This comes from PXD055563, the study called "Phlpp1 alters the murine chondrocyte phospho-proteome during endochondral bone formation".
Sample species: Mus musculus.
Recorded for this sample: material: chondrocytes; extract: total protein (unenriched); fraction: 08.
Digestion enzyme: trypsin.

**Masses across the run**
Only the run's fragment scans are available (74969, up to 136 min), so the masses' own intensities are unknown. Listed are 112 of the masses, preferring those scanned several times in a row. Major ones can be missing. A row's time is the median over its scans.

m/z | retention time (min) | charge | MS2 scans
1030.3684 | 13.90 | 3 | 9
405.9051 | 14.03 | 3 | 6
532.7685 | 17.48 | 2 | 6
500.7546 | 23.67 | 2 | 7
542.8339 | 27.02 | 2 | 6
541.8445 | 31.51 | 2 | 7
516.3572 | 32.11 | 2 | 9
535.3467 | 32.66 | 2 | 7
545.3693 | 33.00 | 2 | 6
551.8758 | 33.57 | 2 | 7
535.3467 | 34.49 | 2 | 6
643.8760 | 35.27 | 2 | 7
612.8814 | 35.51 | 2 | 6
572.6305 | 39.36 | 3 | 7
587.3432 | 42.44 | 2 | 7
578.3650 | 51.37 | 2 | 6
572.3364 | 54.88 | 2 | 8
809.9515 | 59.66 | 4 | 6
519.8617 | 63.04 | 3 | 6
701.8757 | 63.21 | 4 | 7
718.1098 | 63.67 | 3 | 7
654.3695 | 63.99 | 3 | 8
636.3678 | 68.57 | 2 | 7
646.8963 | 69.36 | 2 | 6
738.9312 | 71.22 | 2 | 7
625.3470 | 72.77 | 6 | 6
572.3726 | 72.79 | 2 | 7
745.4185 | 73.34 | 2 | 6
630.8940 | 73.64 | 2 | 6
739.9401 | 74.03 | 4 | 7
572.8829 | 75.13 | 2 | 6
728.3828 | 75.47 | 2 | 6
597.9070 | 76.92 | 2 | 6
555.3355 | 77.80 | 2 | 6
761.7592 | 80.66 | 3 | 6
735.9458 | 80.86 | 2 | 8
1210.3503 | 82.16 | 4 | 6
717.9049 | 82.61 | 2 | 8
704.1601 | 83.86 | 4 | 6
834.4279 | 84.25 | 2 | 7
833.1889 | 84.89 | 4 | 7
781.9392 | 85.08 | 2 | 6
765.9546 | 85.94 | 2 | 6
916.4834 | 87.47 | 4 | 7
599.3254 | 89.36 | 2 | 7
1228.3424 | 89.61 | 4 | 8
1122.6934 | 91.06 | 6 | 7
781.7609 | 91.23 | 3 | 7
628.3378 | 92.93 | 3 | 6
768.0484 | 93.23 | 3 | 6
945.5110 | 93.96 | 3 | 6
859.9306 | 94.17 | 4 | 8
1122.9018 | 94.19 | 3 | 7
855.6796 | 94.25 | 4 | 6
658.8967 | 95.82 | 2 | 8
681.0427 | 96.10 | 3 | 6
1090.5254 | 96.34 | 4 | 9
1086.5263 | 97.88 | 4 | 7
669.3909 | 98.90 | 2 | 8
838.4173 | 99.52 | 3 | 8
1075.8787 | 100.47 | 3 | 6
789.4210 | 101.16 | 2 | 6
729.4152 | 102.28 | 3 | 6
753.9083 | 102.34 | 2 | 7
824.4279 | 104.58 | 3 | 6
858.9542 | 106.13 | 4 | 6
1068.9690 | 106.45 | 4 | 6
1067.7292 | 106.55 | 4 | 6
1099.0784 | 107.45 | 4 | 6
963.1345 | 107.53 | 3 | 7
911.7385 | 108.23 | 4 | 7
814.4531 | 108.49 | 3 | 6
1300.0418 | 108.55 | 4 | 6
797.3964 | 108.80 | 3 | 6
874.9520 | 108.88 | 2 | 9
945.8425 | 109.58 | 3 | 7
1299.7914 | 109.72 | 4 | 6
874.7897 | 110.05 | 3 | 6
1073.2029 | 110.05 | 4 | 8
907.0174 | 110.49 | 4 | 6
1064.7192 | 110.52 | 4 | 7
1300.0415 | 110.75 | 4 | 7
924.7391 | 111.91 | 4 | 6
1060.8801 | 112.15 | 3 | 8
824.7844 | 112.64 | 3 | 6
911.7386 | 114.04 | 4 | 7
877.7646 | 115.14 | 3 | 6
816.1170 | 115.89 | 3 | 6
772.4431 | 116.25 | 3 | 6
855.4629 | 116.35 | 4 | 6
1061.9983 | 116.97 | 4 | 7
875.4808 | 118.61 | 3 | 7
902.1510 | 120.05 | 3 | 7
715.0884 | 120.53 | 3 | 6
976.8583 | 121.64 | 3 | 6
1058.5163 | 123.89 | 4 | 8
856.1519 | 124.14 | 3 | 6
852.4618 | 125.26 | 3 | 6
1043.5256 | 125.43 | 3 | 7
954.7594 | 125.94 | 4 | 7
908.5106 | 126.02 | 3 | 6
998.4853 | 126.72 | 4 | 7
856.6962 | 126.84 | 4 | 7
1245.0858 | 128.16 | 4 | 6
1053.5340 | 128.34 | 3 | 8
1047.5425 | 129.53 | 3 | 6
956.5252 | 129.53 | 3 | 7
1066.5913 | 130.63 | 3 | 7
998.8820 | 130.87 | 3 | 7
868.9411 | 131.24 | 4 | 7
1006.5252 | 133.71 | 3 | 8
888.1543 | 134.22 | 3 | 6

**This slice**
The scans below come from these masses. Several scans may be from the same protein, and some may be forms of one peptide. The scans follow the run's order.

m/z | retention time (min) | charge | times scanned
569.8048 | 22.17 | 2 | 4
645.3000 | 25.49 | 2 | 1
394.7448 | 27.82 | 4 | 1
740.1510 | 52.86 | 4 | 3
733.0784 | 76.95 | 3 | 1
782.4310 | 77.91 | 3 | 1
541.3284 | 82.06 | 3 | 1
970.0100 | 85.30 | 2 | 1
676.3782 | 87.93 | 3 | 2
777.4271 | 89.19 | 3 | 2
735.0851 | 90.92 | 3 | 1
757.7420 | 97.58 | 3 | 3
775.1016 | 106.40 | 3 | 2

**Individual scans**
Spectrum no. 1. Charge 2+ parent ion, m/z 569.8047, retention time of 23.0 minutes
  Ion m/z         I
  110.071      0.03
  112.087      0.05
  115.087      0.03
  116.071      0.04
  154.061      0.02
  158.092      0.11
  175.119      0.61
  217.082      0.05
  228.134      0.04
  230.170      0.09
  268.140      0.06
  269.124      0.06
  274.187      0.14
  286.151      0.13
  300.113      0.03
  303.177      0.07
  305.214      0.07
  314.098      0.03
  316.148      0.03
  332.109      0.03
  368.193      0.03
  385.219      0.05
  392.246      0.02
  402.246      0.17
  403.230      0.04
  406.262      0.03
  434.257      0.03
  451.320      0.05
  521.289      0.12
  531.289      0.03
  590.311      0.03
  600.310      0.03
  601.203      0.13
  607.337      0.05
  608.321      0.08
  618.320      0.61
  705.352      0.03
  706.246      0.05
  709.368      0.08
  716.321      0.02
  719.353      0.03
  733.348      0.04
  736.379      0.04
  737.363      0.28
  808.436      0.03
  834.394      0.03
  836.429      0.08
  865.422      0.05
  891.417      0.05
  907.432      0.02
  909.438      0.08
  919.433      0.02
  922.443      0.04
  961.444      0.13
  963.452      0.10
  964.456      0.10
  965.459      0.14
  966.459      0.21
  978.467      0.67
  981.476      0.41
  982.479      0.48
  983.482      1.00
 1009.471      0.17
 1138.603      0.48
Call: [+304.2071]-TDSEVQR
Chance of being right: 99%
Fragment ions: Imm-R-NH3 at 112.087; y1-NH3 at 158.092; y1 at 175.119; y2-NH3 at 286.151; y2 at 303.177; intact tag at 305.214; int DSE-H2O at 314.098; int SEV at 316.148; int DSE at 332.109; y3-NH3 at 385.219; y3 at 402.246; b1 at 406.262; b2 at 521.289; y4 at 531.289; b3-H2O at 590.311; y5-H2O at 600.310; b3 at 608.321; y5 at 618.320; a4 at 709.368; y6-NH3 at 716.321; b4-H2O at 719.353; y6 at 733.348; b4 at 737.363; a5 at 808.436; b5 at 836.429; precursor at 1138.603

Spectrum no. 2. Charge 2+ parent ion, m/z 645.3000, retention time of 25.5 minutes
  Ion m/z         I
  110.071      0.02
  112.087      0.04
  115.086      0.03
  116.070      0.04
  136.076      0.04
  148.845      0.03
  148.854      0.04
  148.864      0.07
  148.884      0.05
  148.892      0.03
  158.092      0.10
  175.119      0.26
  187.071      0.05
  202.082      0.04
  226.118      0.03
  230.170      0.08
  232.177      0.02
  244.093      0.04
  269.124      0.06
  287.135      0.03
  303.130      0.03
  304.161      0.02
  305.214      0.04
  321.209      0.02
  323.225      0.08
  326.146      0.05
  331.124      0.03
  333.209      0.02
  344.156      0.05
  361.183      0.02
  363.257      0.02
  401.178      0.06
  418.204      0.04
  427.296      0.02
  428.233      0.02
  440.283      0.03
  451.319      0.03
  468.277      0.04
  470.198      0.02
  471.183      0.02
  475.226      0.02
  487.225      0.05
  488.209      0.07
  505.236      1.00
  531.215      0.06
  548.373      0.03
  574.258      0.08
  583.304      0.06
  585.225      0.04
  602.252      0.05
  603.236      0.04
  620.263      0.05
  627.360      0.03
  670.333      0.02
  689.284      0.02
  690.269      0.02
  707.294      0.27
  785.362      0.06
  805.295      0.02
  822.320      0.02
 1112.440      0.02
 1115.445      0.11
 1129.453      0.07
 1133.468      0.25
Call: [+304.2071]-YDSN[+0.9840]SGGER
Chance of being right: 99%
Fragment ions: Imm-R-NH3 at 112.087; Imm-Y at 136.076; y1-NH3 at 158.092; y1 at 175.119; int GE at 187.071; int SGG at 202.082; int GGE at 244.093; y2-NH3 at 287.135; y2 at 304.161; intact tag at 305.214; int SGGE at 331.124; y3-NH3 at 344.156; y3 at 361.183; y4-NH3 at 401.178; y4 at 418.204; a1 at 440.283; b1 at 468.277; y5-H2O at 487.225; y5-NH3 at 488.209; y5 at 505.236; b2 at 583.304; y6-H2O at 602.252; y6-NH3 at 603.236; y6 at 620.263; b3 at 670.333; y7-H2O at 689.284; y7-NH3 at 690.269; y7 at 707.294; b4 at 785.362; y8-NH3 at 805.295; y8 at 822.320

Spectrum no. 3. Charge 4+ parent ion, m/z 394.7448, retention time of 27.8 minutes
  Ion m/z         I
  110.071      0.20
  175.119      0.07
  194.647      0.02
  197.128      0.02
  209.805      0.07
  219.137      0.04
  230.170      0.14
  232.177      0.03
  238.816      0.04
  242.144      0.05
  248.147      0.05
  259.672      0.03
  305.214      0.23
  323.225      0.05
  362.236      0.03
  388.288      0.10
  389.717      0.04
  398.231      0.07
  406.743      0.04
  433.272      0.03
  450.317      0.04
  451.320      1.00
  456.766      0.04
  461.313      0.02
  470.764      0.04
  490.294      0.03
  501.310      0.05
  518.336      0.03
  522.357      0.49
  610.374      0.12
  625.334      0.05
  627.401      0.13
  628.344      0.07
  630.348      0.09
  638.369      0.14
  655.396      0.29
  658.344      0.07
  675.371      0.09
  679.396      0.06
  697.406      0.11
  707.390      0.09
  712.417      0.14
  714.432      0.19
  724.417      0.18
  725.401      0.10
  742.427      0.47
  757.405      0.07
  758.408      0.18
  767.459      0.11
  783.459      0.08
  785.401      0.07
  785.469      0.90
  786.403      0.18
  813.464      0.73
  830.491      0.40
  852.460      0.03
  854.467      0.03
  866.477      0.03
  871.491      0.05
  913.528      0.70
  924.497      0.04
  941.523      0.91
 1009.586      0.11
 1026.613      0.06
Call: [+304.2071]-RGHSAQIAK[+304.2071]
Chance of being right: 99%
Fragment ions: Imm-H at 110.071; b3+++ at 219.137; b4+++ at 248.147; b2++ at 259.672; intact tag at 305.214; b5-H2O++ at 398.231; y1 at 451.320; b1 at 461.313; b2-NH3 at 501.310; b2 at 518.336; y2 at 522.357; a3 at 627.401; b3-NH3 at 638.369; b3 at 655.396; a4 at 714.432; b4-H2O at 724.417; b4-NH3 at 725.401; b4 at 742.427; a5 at 785.469; b5 at 813.464; a6 at 913.528; b6-NH3 at 924.497; b6 at 941.523

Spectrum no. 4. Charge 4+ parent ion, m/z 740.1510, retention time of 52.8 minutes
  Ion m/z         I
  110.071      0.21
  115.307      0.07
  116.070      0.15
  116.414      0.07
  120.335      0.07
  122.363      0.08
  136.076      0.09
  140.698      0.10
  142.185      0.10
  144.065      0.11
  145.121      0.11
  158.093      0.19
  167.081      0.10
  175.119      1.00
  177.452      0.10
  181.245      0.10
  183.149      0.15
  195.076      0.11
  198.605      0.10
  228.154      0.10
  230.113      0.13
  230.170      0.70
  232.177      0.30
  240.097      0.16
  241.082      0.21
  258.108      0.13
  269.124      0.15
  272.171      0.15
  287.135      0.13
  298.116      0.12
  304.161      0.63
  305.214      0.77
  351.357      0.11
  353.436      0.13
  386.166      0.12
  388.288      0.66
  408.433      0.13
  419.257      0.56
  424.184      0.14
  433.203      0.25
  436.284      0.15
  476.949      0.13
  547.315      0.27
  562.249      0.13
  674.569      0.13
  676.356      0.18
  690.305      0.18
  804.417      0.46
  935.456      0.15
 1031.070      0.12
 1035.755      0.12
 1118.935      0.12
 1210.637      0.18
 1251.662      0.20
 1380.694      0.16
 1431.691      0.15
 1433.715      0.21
Call: [+304.2071]-NQEQMK[+304.2071]PLEEK[+304.2071]QEEER
Chance of being right: 99%
Fragment ions: y1-NH3 at 158.093; y1 at 175.119; y2-NH3 at 287.135; y2 at 304.161; intact tag at 305.214; int QEQ at 386.166; b1 at 419.257; y3 at 433.203; b2 at 547.315; y4 at 562.249; b3 at 676.356; y5 at 690.305; b4 at 804.417; b5 at 935.456; y8 at 1380.694

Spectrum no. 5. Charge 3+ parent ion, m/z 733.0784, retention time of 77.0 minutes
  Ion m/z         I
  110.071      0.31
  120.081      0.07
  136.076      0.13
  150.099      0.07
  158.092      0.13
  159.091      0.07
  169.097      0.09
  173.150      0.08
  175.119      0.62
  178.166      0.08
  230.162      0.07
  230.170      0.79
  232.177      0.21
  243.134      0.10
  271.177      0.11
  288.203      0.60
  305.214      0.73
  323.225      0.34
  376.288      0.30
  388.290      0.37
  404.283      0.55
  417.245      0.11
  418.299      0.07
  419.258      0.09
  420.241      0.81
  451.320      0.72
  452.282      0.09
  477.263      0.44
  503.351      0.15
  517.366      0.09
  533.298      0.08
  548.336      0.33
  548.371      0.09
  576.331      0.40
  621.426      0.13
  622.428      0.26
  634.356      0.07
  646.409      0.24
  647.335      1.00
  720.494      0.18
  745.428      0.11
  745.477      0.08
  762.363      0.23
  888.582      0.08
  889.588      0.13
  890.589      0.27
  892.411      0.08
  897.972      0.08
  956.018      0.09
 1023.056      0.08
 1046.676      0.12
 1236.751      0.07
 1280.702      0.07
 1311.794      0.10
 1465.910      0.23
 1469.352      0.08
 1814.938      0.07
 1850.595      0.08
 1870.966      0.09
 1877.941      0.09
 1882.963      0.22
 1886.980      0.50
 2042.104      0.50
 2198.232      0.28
Call: [+304.2071]-VLEVEK[+304.2071]EDTEELR
Chance of being right: 99%
Fragment ions: y1-NH3 at 158.092; y1 at 175.119; y2-NH3 at 271.177; y2 at 288.203; intact tag at 305.214; a1 at 376.288; b1 at 404.283; y3 at 417.245; b2 at 517.366; b3 at 646.409; y5 at 647.335; b4 at 745.477; y6 at 762.363

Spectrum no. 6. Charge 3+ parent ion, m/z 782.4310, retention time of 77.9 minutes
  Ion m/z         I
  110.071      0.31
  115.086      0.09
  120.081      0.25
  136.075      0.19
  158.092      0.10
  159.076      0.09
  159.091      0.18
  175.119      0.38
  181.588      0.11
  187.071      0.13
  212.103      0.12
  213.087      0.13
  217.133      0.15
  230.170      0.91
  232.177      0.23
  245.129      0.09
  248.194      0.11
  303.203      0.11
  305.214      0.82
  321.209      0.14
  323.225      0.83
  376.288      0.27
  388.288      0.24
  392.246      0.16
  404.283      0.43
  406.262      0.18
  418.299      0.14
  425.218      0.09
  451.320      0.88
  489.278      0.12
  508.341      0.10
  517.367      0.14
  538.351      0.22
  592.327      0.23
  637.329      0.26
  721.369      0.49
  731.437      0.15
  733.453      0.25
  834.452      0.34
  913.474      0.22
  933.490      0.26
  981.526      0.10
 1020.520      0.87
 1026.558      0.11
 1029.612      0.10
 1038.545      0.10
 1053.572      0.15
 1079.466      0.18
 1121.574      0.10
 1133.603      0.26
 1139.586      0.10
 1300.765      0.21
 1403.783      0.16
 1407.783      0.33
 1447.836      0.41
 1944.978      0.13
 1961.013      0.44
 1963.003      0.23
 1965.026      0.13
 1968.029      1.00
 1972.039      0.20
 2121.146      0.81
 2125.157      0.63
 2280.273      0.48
Call: [+304.2071]-TGEEIFGTIGM[+15.9949]RPNAK[+304.2071]
Chance of being right: 99%
Fragment ions: Imm-F at 120.081; intact tag at 305.214; b1 at 406.262; y1 at 451.320; b3 at 592.327; b4 at 721.369; y4 at 733.453; b5 at 834.452; y14-NH3++ at 933.490; b6 at 981.526; y7-CH4SO at 1029.612; b7 at 1038.545; b8-H2O at 1121.574; b8 at 1139.586; y10-CH4SO at 1300.765; y11-CH4SO at 1447.836

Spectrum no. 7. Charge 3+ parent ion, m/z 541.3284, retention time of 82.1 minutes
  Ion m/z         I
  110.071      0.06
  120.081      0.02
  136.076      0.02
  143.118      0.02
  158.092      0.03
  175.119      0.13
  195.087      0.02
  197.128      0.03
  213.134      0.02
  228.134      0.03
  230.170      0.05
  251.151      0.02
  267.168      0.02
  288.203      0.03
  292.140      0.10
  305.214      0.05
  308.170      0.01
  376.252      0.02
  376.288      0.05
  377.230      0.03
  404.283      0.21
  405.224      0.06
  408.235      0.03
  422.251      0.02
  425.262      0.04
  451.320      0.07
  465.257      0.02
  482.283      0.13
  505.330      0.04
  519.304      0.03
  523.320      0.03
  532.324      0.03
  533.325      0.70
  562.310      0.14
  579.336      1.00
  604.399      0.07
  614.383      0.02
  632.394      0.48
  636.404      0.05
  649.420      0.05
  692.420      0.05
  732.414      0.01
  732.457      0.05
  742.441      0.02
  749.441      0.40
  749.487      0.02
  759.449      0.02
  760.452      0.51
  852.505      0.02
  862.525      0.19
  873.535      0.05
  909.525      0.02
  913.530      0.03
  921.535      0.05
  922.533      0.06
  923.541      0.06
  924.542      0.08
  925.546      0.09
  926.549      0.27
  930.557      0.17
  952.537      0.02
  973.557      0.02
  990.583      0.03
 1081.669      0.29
Call: [+304.2071]-VEVQIGIPGHLR
Chance of being right: 99%
Fragment ions: Imm-H at 110.071; y1-NH3 at 158.092; y1 at 175.119; int GH at 195.087; y3++ at 213.134; int VQ at 228.134; int HL at 251.151; y2 at 288.203; int PGH at 292.140; intact tag at 305.214; int GHL at 308.170; a1 at 376.288; b1 at 404.283; int IPGH at 405.224; y3-NH3 at 408.235; y3 at 425.262; y4-NH3 at 465.257; y4 at 482.283; a2 at 505.330; b2 at 533.325; y5-NH3 at 562.310; y5 at 579.336; a3 at 604.399; b3-H2O at 614.383; b3 at 632.394; y6 at 692.420; y7-NH3 at 732.414; a4 at 732.457; b4-H2O at 742.441; y7 at 749.441; b4 at 760.452; y8 at 862.525; b5 at 873.535; b6-NH3 at 913.530; b6 at 930.557; y9-NH3 at 973.557; y9 at 990.583

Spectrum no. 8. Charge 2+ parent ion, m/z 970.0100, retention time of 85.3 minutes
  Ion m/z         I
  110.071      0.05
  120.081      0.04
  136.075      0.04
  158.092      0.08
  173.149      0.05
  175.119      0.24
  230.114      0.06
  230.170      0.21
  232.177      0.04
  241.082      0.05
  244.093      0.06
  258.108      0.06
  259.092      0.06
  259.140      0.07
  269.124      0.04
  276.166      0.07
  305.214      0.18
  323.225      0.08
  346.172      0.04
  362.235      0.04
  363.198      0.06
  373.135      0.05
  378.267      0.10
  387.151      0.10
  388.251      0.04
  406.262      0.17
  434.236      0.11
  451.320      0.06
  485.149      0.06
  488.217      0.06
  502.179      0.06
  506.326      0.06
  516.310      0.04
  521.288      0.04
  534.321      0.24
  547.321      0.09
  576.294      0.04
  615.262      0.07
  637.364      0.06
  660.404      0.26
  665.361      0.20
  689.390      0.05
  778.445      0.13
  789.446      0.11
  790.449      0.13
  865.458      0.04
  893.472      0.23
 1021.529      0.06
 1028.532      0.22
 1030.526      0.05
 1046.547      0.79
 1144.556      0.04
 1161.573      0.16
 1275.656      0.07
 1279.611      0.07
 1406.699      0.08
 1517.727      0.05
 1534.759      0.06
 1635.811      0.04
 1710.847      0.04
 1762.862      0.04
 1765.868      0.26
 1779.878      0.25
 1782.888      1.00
Call: [+304.2071]-TQMLDQEELLASTR
Chance of being right: 99%
Fragment ions: y1-NH3 at 158.092; y1 at 175.119; int QE-CO at 230.114; int EE-H2O at 241.082; int DQ at 244.093; int QE at 258.108; int EE at 259.092; y2-NH3 at 259.140; y2 at 276.166; intact tag at 305.214; y3-NH3 at 346.172; y3 at 363.198; int DQE at 373.135; a1 at 378.267; int QEE at 387.151; b1 at 406.262; y4 at 434.236; int QMLD at 488.217; int DQEE at 502.179; a2 at 506.326; b2-H2O at 516.310; b2 at 534.321; y5 at 547.321; a3 at 637.364; y6 at 660.404; b3 at 665.361; b4 at 778.445; y7 at 789.446; b5 at 893.472; b6 at 1021.529; y9-H2O at 1028.532; y9 at 1046.547; y10-NH3 at 1144.556; y10 at 1161.573; b8 at 1279.611

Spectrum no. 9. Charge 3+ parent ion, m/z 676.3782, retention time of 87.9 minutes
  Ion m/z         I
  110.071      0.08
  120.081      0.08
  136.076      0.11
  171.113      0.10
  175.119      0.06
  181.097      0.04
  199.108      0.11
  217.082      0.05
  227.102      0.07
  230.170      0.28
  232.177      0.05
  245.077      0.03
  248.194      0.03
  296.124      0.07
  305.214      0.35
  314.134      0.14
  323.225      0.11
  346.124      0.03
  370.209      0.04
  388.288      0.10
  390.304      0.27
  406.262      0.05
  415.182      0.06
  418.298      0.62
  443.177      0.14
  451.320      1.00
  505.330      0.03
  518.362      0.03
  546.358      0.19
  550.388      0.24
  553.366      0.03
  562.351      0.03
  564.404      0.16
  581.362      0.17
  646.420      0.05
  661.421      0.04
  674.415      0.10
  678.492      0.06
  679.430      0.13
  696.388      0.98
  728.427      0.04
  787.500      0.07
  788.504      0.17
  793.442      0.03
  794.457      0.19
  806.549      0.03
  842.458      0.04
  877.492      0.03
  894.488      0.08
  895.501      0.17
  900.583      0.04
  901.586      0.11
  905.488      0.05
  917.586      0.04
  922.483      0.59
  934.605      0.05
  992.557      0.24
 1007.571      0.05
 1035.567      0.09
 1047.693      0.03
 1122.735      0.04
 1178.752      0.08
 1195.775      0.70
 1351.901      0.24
Call: [+304.2071]-IYDPEIPTDEVK[+304.2071]
Chance of being right: 99%
Fragment ions: Imm-Y at 136.076; int PT-CO at 171.113; int PT-H2O at 181.097; int PT at 199.108; int TD at 217.082; int PE at 227.102; int DE at 245.077; int PTD-H2O at 296.124; intact tag at 305.214; int PTD at 314.134; int TDE at 346.124; a1 at 390.304; b1 at 418.298; int PTDE at 443.177; y1 at 451.320; y2 at 550.388; a2 at 553.366; b2 at 581.362; y3-H2O at 661.421; y3 at 679.430; b3 at 696.388; b4 at 793.442; y4 at 794.457; y5-H2O at 877.492; a5 at 894.488; y5 at 895.501; b5 at 922.483; y6 at 992.557; a6 at 1007.571; b6 at 1035.567

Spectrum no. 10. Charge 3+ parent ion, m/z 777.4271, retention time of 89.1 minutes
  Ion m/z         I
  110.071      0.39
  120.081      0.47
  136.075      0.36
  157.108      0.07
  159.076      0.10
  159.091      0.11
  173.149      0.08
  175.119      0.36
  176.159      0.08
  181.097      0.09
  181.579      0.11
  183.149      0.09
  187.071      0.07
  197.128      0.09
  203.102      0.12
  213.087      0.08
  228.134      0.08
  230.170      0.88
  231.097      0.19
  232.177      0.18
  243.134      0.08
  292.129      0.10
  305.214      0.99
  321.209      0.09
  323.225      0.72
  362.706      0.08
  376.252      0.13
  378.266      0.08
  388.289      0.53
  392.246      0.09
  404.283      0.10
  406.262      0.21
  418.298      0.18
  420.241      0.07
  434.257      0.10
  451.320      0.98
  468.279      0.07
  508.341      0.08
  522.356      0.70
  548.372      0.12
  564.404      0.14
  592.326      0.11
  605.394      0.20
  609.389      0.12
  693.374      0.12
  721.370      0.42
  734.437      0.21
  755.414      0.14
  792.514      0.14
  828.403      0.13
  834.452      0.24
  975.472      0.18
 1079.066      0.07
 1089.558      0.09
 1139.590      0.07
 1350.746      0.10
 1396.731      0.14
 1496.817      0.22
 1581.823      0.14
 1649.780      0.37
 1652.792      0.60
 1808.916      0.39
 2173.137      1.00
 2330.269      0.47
Compared with scan 6, the neutral mass is about 15.01 Da lighter. The peaks in common include that scan's b1, b3, b4, b5, b8 and y1.
Call: [+304.2071]-TGEEIFGTIGMRPN[+0.9840]AK[+304.2071]
Chance of being right: 98%
Fragment ions: Imm-F at 120.081; intact tag at 305.214; a1 at 378.266; b1 at 406.262; y1 at 451.320; y2 at 522.356; b3 at 592.326; a4 at 693.374; b4 at 721.370; y4 at 734.437; b5 at 834.452; b8 at 1139.590; y11 at 1496.817; b14 at 1808.916; precursor at 2330.269

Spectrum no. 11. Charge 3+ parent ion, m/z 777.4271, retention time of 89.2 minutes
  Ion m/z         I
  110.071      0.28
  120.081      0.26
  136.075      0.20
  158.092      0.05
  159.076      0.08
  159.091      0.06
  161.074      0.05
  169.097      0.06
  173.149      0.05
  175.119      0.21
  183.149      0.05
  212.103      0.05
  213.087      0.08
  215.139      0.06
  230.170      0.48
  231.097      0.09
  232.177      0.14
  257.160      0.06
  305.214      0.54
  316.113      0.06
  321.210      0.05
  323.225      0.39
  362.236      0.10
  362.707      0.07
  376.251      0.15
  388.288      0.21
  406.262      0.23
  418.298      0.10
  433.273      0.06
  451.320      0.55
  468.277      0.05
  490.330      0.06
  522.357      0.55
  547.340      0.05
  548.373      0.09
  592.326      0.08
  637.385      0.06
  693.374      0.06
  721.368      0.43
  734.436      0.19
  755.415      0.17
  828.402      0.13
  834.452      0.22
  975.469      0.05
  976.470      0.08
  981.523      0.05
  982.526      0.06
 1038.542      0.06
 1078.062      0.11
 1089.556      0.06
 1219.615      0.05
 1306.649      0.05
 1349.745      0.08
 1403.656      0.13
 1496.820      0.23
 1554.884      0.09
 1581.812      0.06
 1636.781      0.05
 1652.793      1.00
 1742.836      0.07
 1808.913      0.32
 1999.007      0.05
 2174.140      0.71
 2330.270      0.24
The same precursor as scan 10 and at about the same time. Shared peaks include that scan's b3, b4, b5, b14, y1, y2, y4 and y11.
Call: [+304.2071]-TGEEIFGTIGMRPN[+0.9840]AK[+304.2071]
Chance of being right: 99%
Fragment ions: Imm-F at 120.081; intact tag at 305.214; int GEE at 316.113; b1 at 406.262; y1 at 451.320; y2 at 522.357; b3 at 592.326; y3 at 637.385; a4 at 693.374; b4 at 721.368; y4 at 734.436; b5 at 834.452; b6 at 981.523; b6 iso1 at 982.526; b7 at 1038.542; y10 at 1349.745; y11 at 1496.820; b14 at 1808.913; precursor at 2330.270

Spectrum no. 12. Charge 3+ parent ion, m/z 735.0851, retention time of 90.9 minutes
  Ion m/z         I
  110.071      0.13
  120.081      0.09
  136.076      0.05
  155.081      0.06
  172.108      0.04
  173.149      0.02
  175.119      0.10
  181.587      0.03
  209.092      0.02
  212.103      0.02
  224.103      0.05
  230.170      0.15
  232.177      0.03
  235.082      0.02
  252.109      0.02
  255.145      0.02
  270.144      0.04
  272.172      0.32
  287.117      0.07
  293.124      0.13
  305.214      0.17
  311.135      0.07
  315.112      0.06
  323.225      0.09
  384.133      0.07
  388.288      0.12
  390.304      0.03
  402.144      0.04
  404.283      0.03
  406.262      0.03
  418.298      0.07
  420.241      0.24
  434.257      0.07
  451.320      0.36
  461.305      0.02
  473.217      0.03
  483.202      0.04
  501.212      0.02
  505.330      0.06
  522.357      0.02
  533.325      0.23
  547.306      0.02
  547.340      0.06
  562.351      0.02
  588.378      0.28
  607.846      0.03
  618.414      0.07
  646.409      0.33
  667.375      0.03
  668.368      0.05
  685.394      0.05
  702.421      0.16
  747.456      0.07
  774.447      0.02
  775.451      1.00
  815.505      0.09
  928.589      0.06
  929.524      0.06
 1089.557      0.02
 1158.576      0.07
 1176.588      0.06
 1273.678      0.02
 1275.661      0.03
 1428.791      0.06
Call: [+304.2071]-DLLEPGC[+57.0215]SVLLNHK[+304.2071]
Chance of being right: 99%
Fragment ions: Imm-H at 110.071; int PG at 155.081; int NH at 252.109; intact tag at 305.214; int PGC[+57.0215] at 315.112; int PGC[+57.0215]S at 402.144; b1 at 420.241; y1 at 451.320; int PGC[+57.0215]SV at 501.212; a2 at 505.330; b2 at 533.325; y2 at 588.378; a3 at 618.414; b3 at 646.409; y3-NH3 at 685.394; y3 at 702.421; a4 at 747.456; b4 at 775.451; y4 at 815.505; y5 at 928.589; b6 at 929.524; b7 at 1089.557; b8-H2O at 1158.576; b8 at 1176.588; b9 at 1275.661; y10 at 1428.791

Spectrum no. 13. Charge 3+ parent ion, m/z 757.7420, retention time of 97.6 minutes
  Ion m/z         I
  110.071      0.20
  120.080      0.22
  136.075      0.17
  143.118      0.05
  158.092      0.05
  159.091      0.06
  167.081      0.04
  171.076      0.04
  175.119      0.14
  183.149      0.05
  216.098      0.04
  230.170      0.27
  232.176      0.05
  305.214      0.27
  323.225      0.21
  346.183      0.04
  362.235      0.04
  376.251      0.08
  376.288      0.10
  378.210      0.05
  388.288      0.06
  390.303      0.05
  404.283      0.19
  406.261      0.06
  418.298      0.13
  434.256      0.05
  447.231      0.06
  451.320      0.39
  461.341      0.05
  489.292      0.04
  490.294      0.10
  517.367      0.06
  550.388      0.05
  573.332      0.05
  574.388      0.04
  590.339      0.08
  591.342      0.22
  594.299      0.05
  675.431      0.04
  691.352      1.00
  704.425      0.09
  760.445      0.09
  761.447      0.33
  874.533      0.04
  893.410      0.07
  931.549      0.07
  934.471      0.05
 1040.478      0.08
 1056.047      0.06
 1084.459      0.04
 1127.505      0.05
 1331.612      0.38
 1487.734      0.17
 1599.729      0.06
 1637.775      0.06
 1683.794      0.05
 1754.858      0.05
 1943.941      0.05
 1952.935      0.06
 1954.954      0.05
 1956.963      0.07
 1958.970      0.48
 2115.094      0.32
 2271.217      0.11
Call: [+304.2071]-VIGIEC[+57.0215]SSISDYAVK[+304.2071] and a sodium ion in place of a proton (+21.982 Da), position not fixed by the fragments
Chance of being right: 40%
Alternatives: another sequence or form (prob. 60%)
Fragment ions: Imm-Y at 136.075; intact tag at 305.214; a1 at 376.288; b1 at 404.283; y1 at 451.320; b2 at 517.367; y2 at 550.388; b3 at 574.388; y14++ at 934.471; b11 at 1487.734; y13 at 1754.858; precursor at 2271.217

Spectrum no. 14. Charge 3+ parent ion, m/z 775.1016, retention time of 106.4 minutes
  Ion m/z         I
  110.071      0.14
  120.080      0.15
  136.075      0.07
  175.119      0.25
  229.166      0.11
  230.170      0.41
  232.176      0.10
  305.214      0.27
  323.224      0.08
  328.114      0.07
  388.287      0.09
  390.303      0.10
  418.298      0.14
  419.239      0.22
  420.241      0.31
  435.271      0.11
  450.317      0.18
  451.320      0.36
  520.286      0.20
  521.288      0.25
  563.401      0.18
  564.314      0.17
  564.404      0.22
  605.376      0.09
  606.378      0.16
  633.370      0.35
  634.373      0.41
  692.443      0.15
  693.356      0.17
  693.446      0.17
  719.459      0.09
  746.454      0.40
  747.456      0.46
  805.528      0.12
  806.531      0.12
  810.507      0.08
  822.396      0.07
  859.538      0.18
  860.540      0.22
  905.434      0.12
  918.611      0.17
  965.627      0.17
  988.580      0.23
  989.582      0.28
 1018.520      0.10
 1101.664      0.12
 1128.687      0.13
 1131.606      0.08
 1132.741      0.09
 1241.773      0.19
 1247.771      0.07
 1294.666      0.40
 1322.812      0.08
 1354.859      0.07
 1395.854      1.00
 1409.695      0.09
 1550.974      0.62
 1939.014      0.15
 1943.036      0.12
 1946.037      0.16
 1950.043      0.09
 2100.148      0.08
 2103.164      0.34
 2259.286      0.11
Call: [+304.2071]-IK[+304.2071]DYLLM[+15.9949]EEEFIR
Chance of being right: 90%
Fragment ions: Imm-F at 120.080; Imm-Y at 136.075; y1 at 175.119; intact tag at 305.214; a1 at 390.303; b1 at 418.298; y3 at 435.271; y4 at 564.314; y5 at 693.356; y6 at 822.396; y7-CH4SO at 905.434; b3 at 965.627; y8-CH4SO at 1018.520; b4 at 1128.687; y9-CH4SO at 1131.606; b5 at 1241.773; y10-CH4SO at 1294.666; b6 at 1354.859; y11-CH4SO at 1409.695

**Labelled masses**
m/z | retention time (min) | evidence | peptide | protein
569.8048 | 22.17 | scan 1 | [+304.2071]-TDSEVQR | Znf638
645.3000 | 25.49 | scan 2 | [+304.2071]-YDSN[+0.9840]SGGER | Psmc1
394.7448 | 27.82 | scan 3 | [+304.2071]-RGHSAQIAK[+304.2071] | Kif5b (or a close relative)
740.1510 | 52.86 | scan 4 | [+304.2071]-NQEQMK[+304.2071]PLEEK[+304.2071]QEEER | Psmc1
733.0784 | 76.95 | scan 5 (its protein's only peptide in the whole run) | [+304.2071]-VLEVEK[+304.2071]EDTEELR | Gpatch8 (rests on one peptide)
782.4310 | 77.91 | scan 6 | [+304.2071]-TGEEIFGTIGM[+15.9949]RPNAK[+304.2071] | Prmt1
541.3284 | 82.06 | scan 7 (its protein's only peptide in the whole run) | [+304.2071]-VEVQIGIPGHLR | Loxl3 (rests on one peptide)
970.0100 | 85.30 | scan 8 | [+304.2071]-TQMLDQEELLASTR | Kif5b
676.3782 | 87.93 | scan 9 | [+304.2071]-IYDPEIPTDEVK[+304.2071] | Znf638
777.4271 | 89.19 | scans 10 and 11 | [+304.2071]-TGEEIFGTIGMRPN[+0.9840]AK[+304.2071] | Prmt1
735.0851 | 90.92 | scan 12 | [+304.2071]-DLLEPGC[+57.0215]SVLLNHK[+304.2071] | Psmc1
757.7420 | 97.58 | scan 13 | [+304.2071]-VIGIEC[+57.0215]SSISDYAVK[+304.2071] with a sodium ion in place of a proton (+21.982 Da); the site is not settled (only a guess) | Prmt1, if the peptide is right
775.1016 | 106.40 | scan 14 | [+304.2071]-IK[+304.2071]DYLLM[+15.9949]EEEFIR | Psmc1

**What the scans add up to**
- Scans 1 and 9: 2 peptides of Zinc finger protein 638 (Znf638, Q61464). These scans cover residues 228-239 and 1080-1086 of its 1960 residues.
- Scans 2, 4, 12 and 14: 4 peptides of 26S proteasome regulatory subunit 4 (Psmc1, P62192). These scans cover residues 68-96, 142-155 and 295-303 of its 440 residues.
- Scans 3 and 8: 2 peptides of Kinesin-1 heavy chain (Kif5b, Q61768). These scans cover residues 451-464 and 914-922 of its 963 residues. 1 of the peptides could also come from a close relative.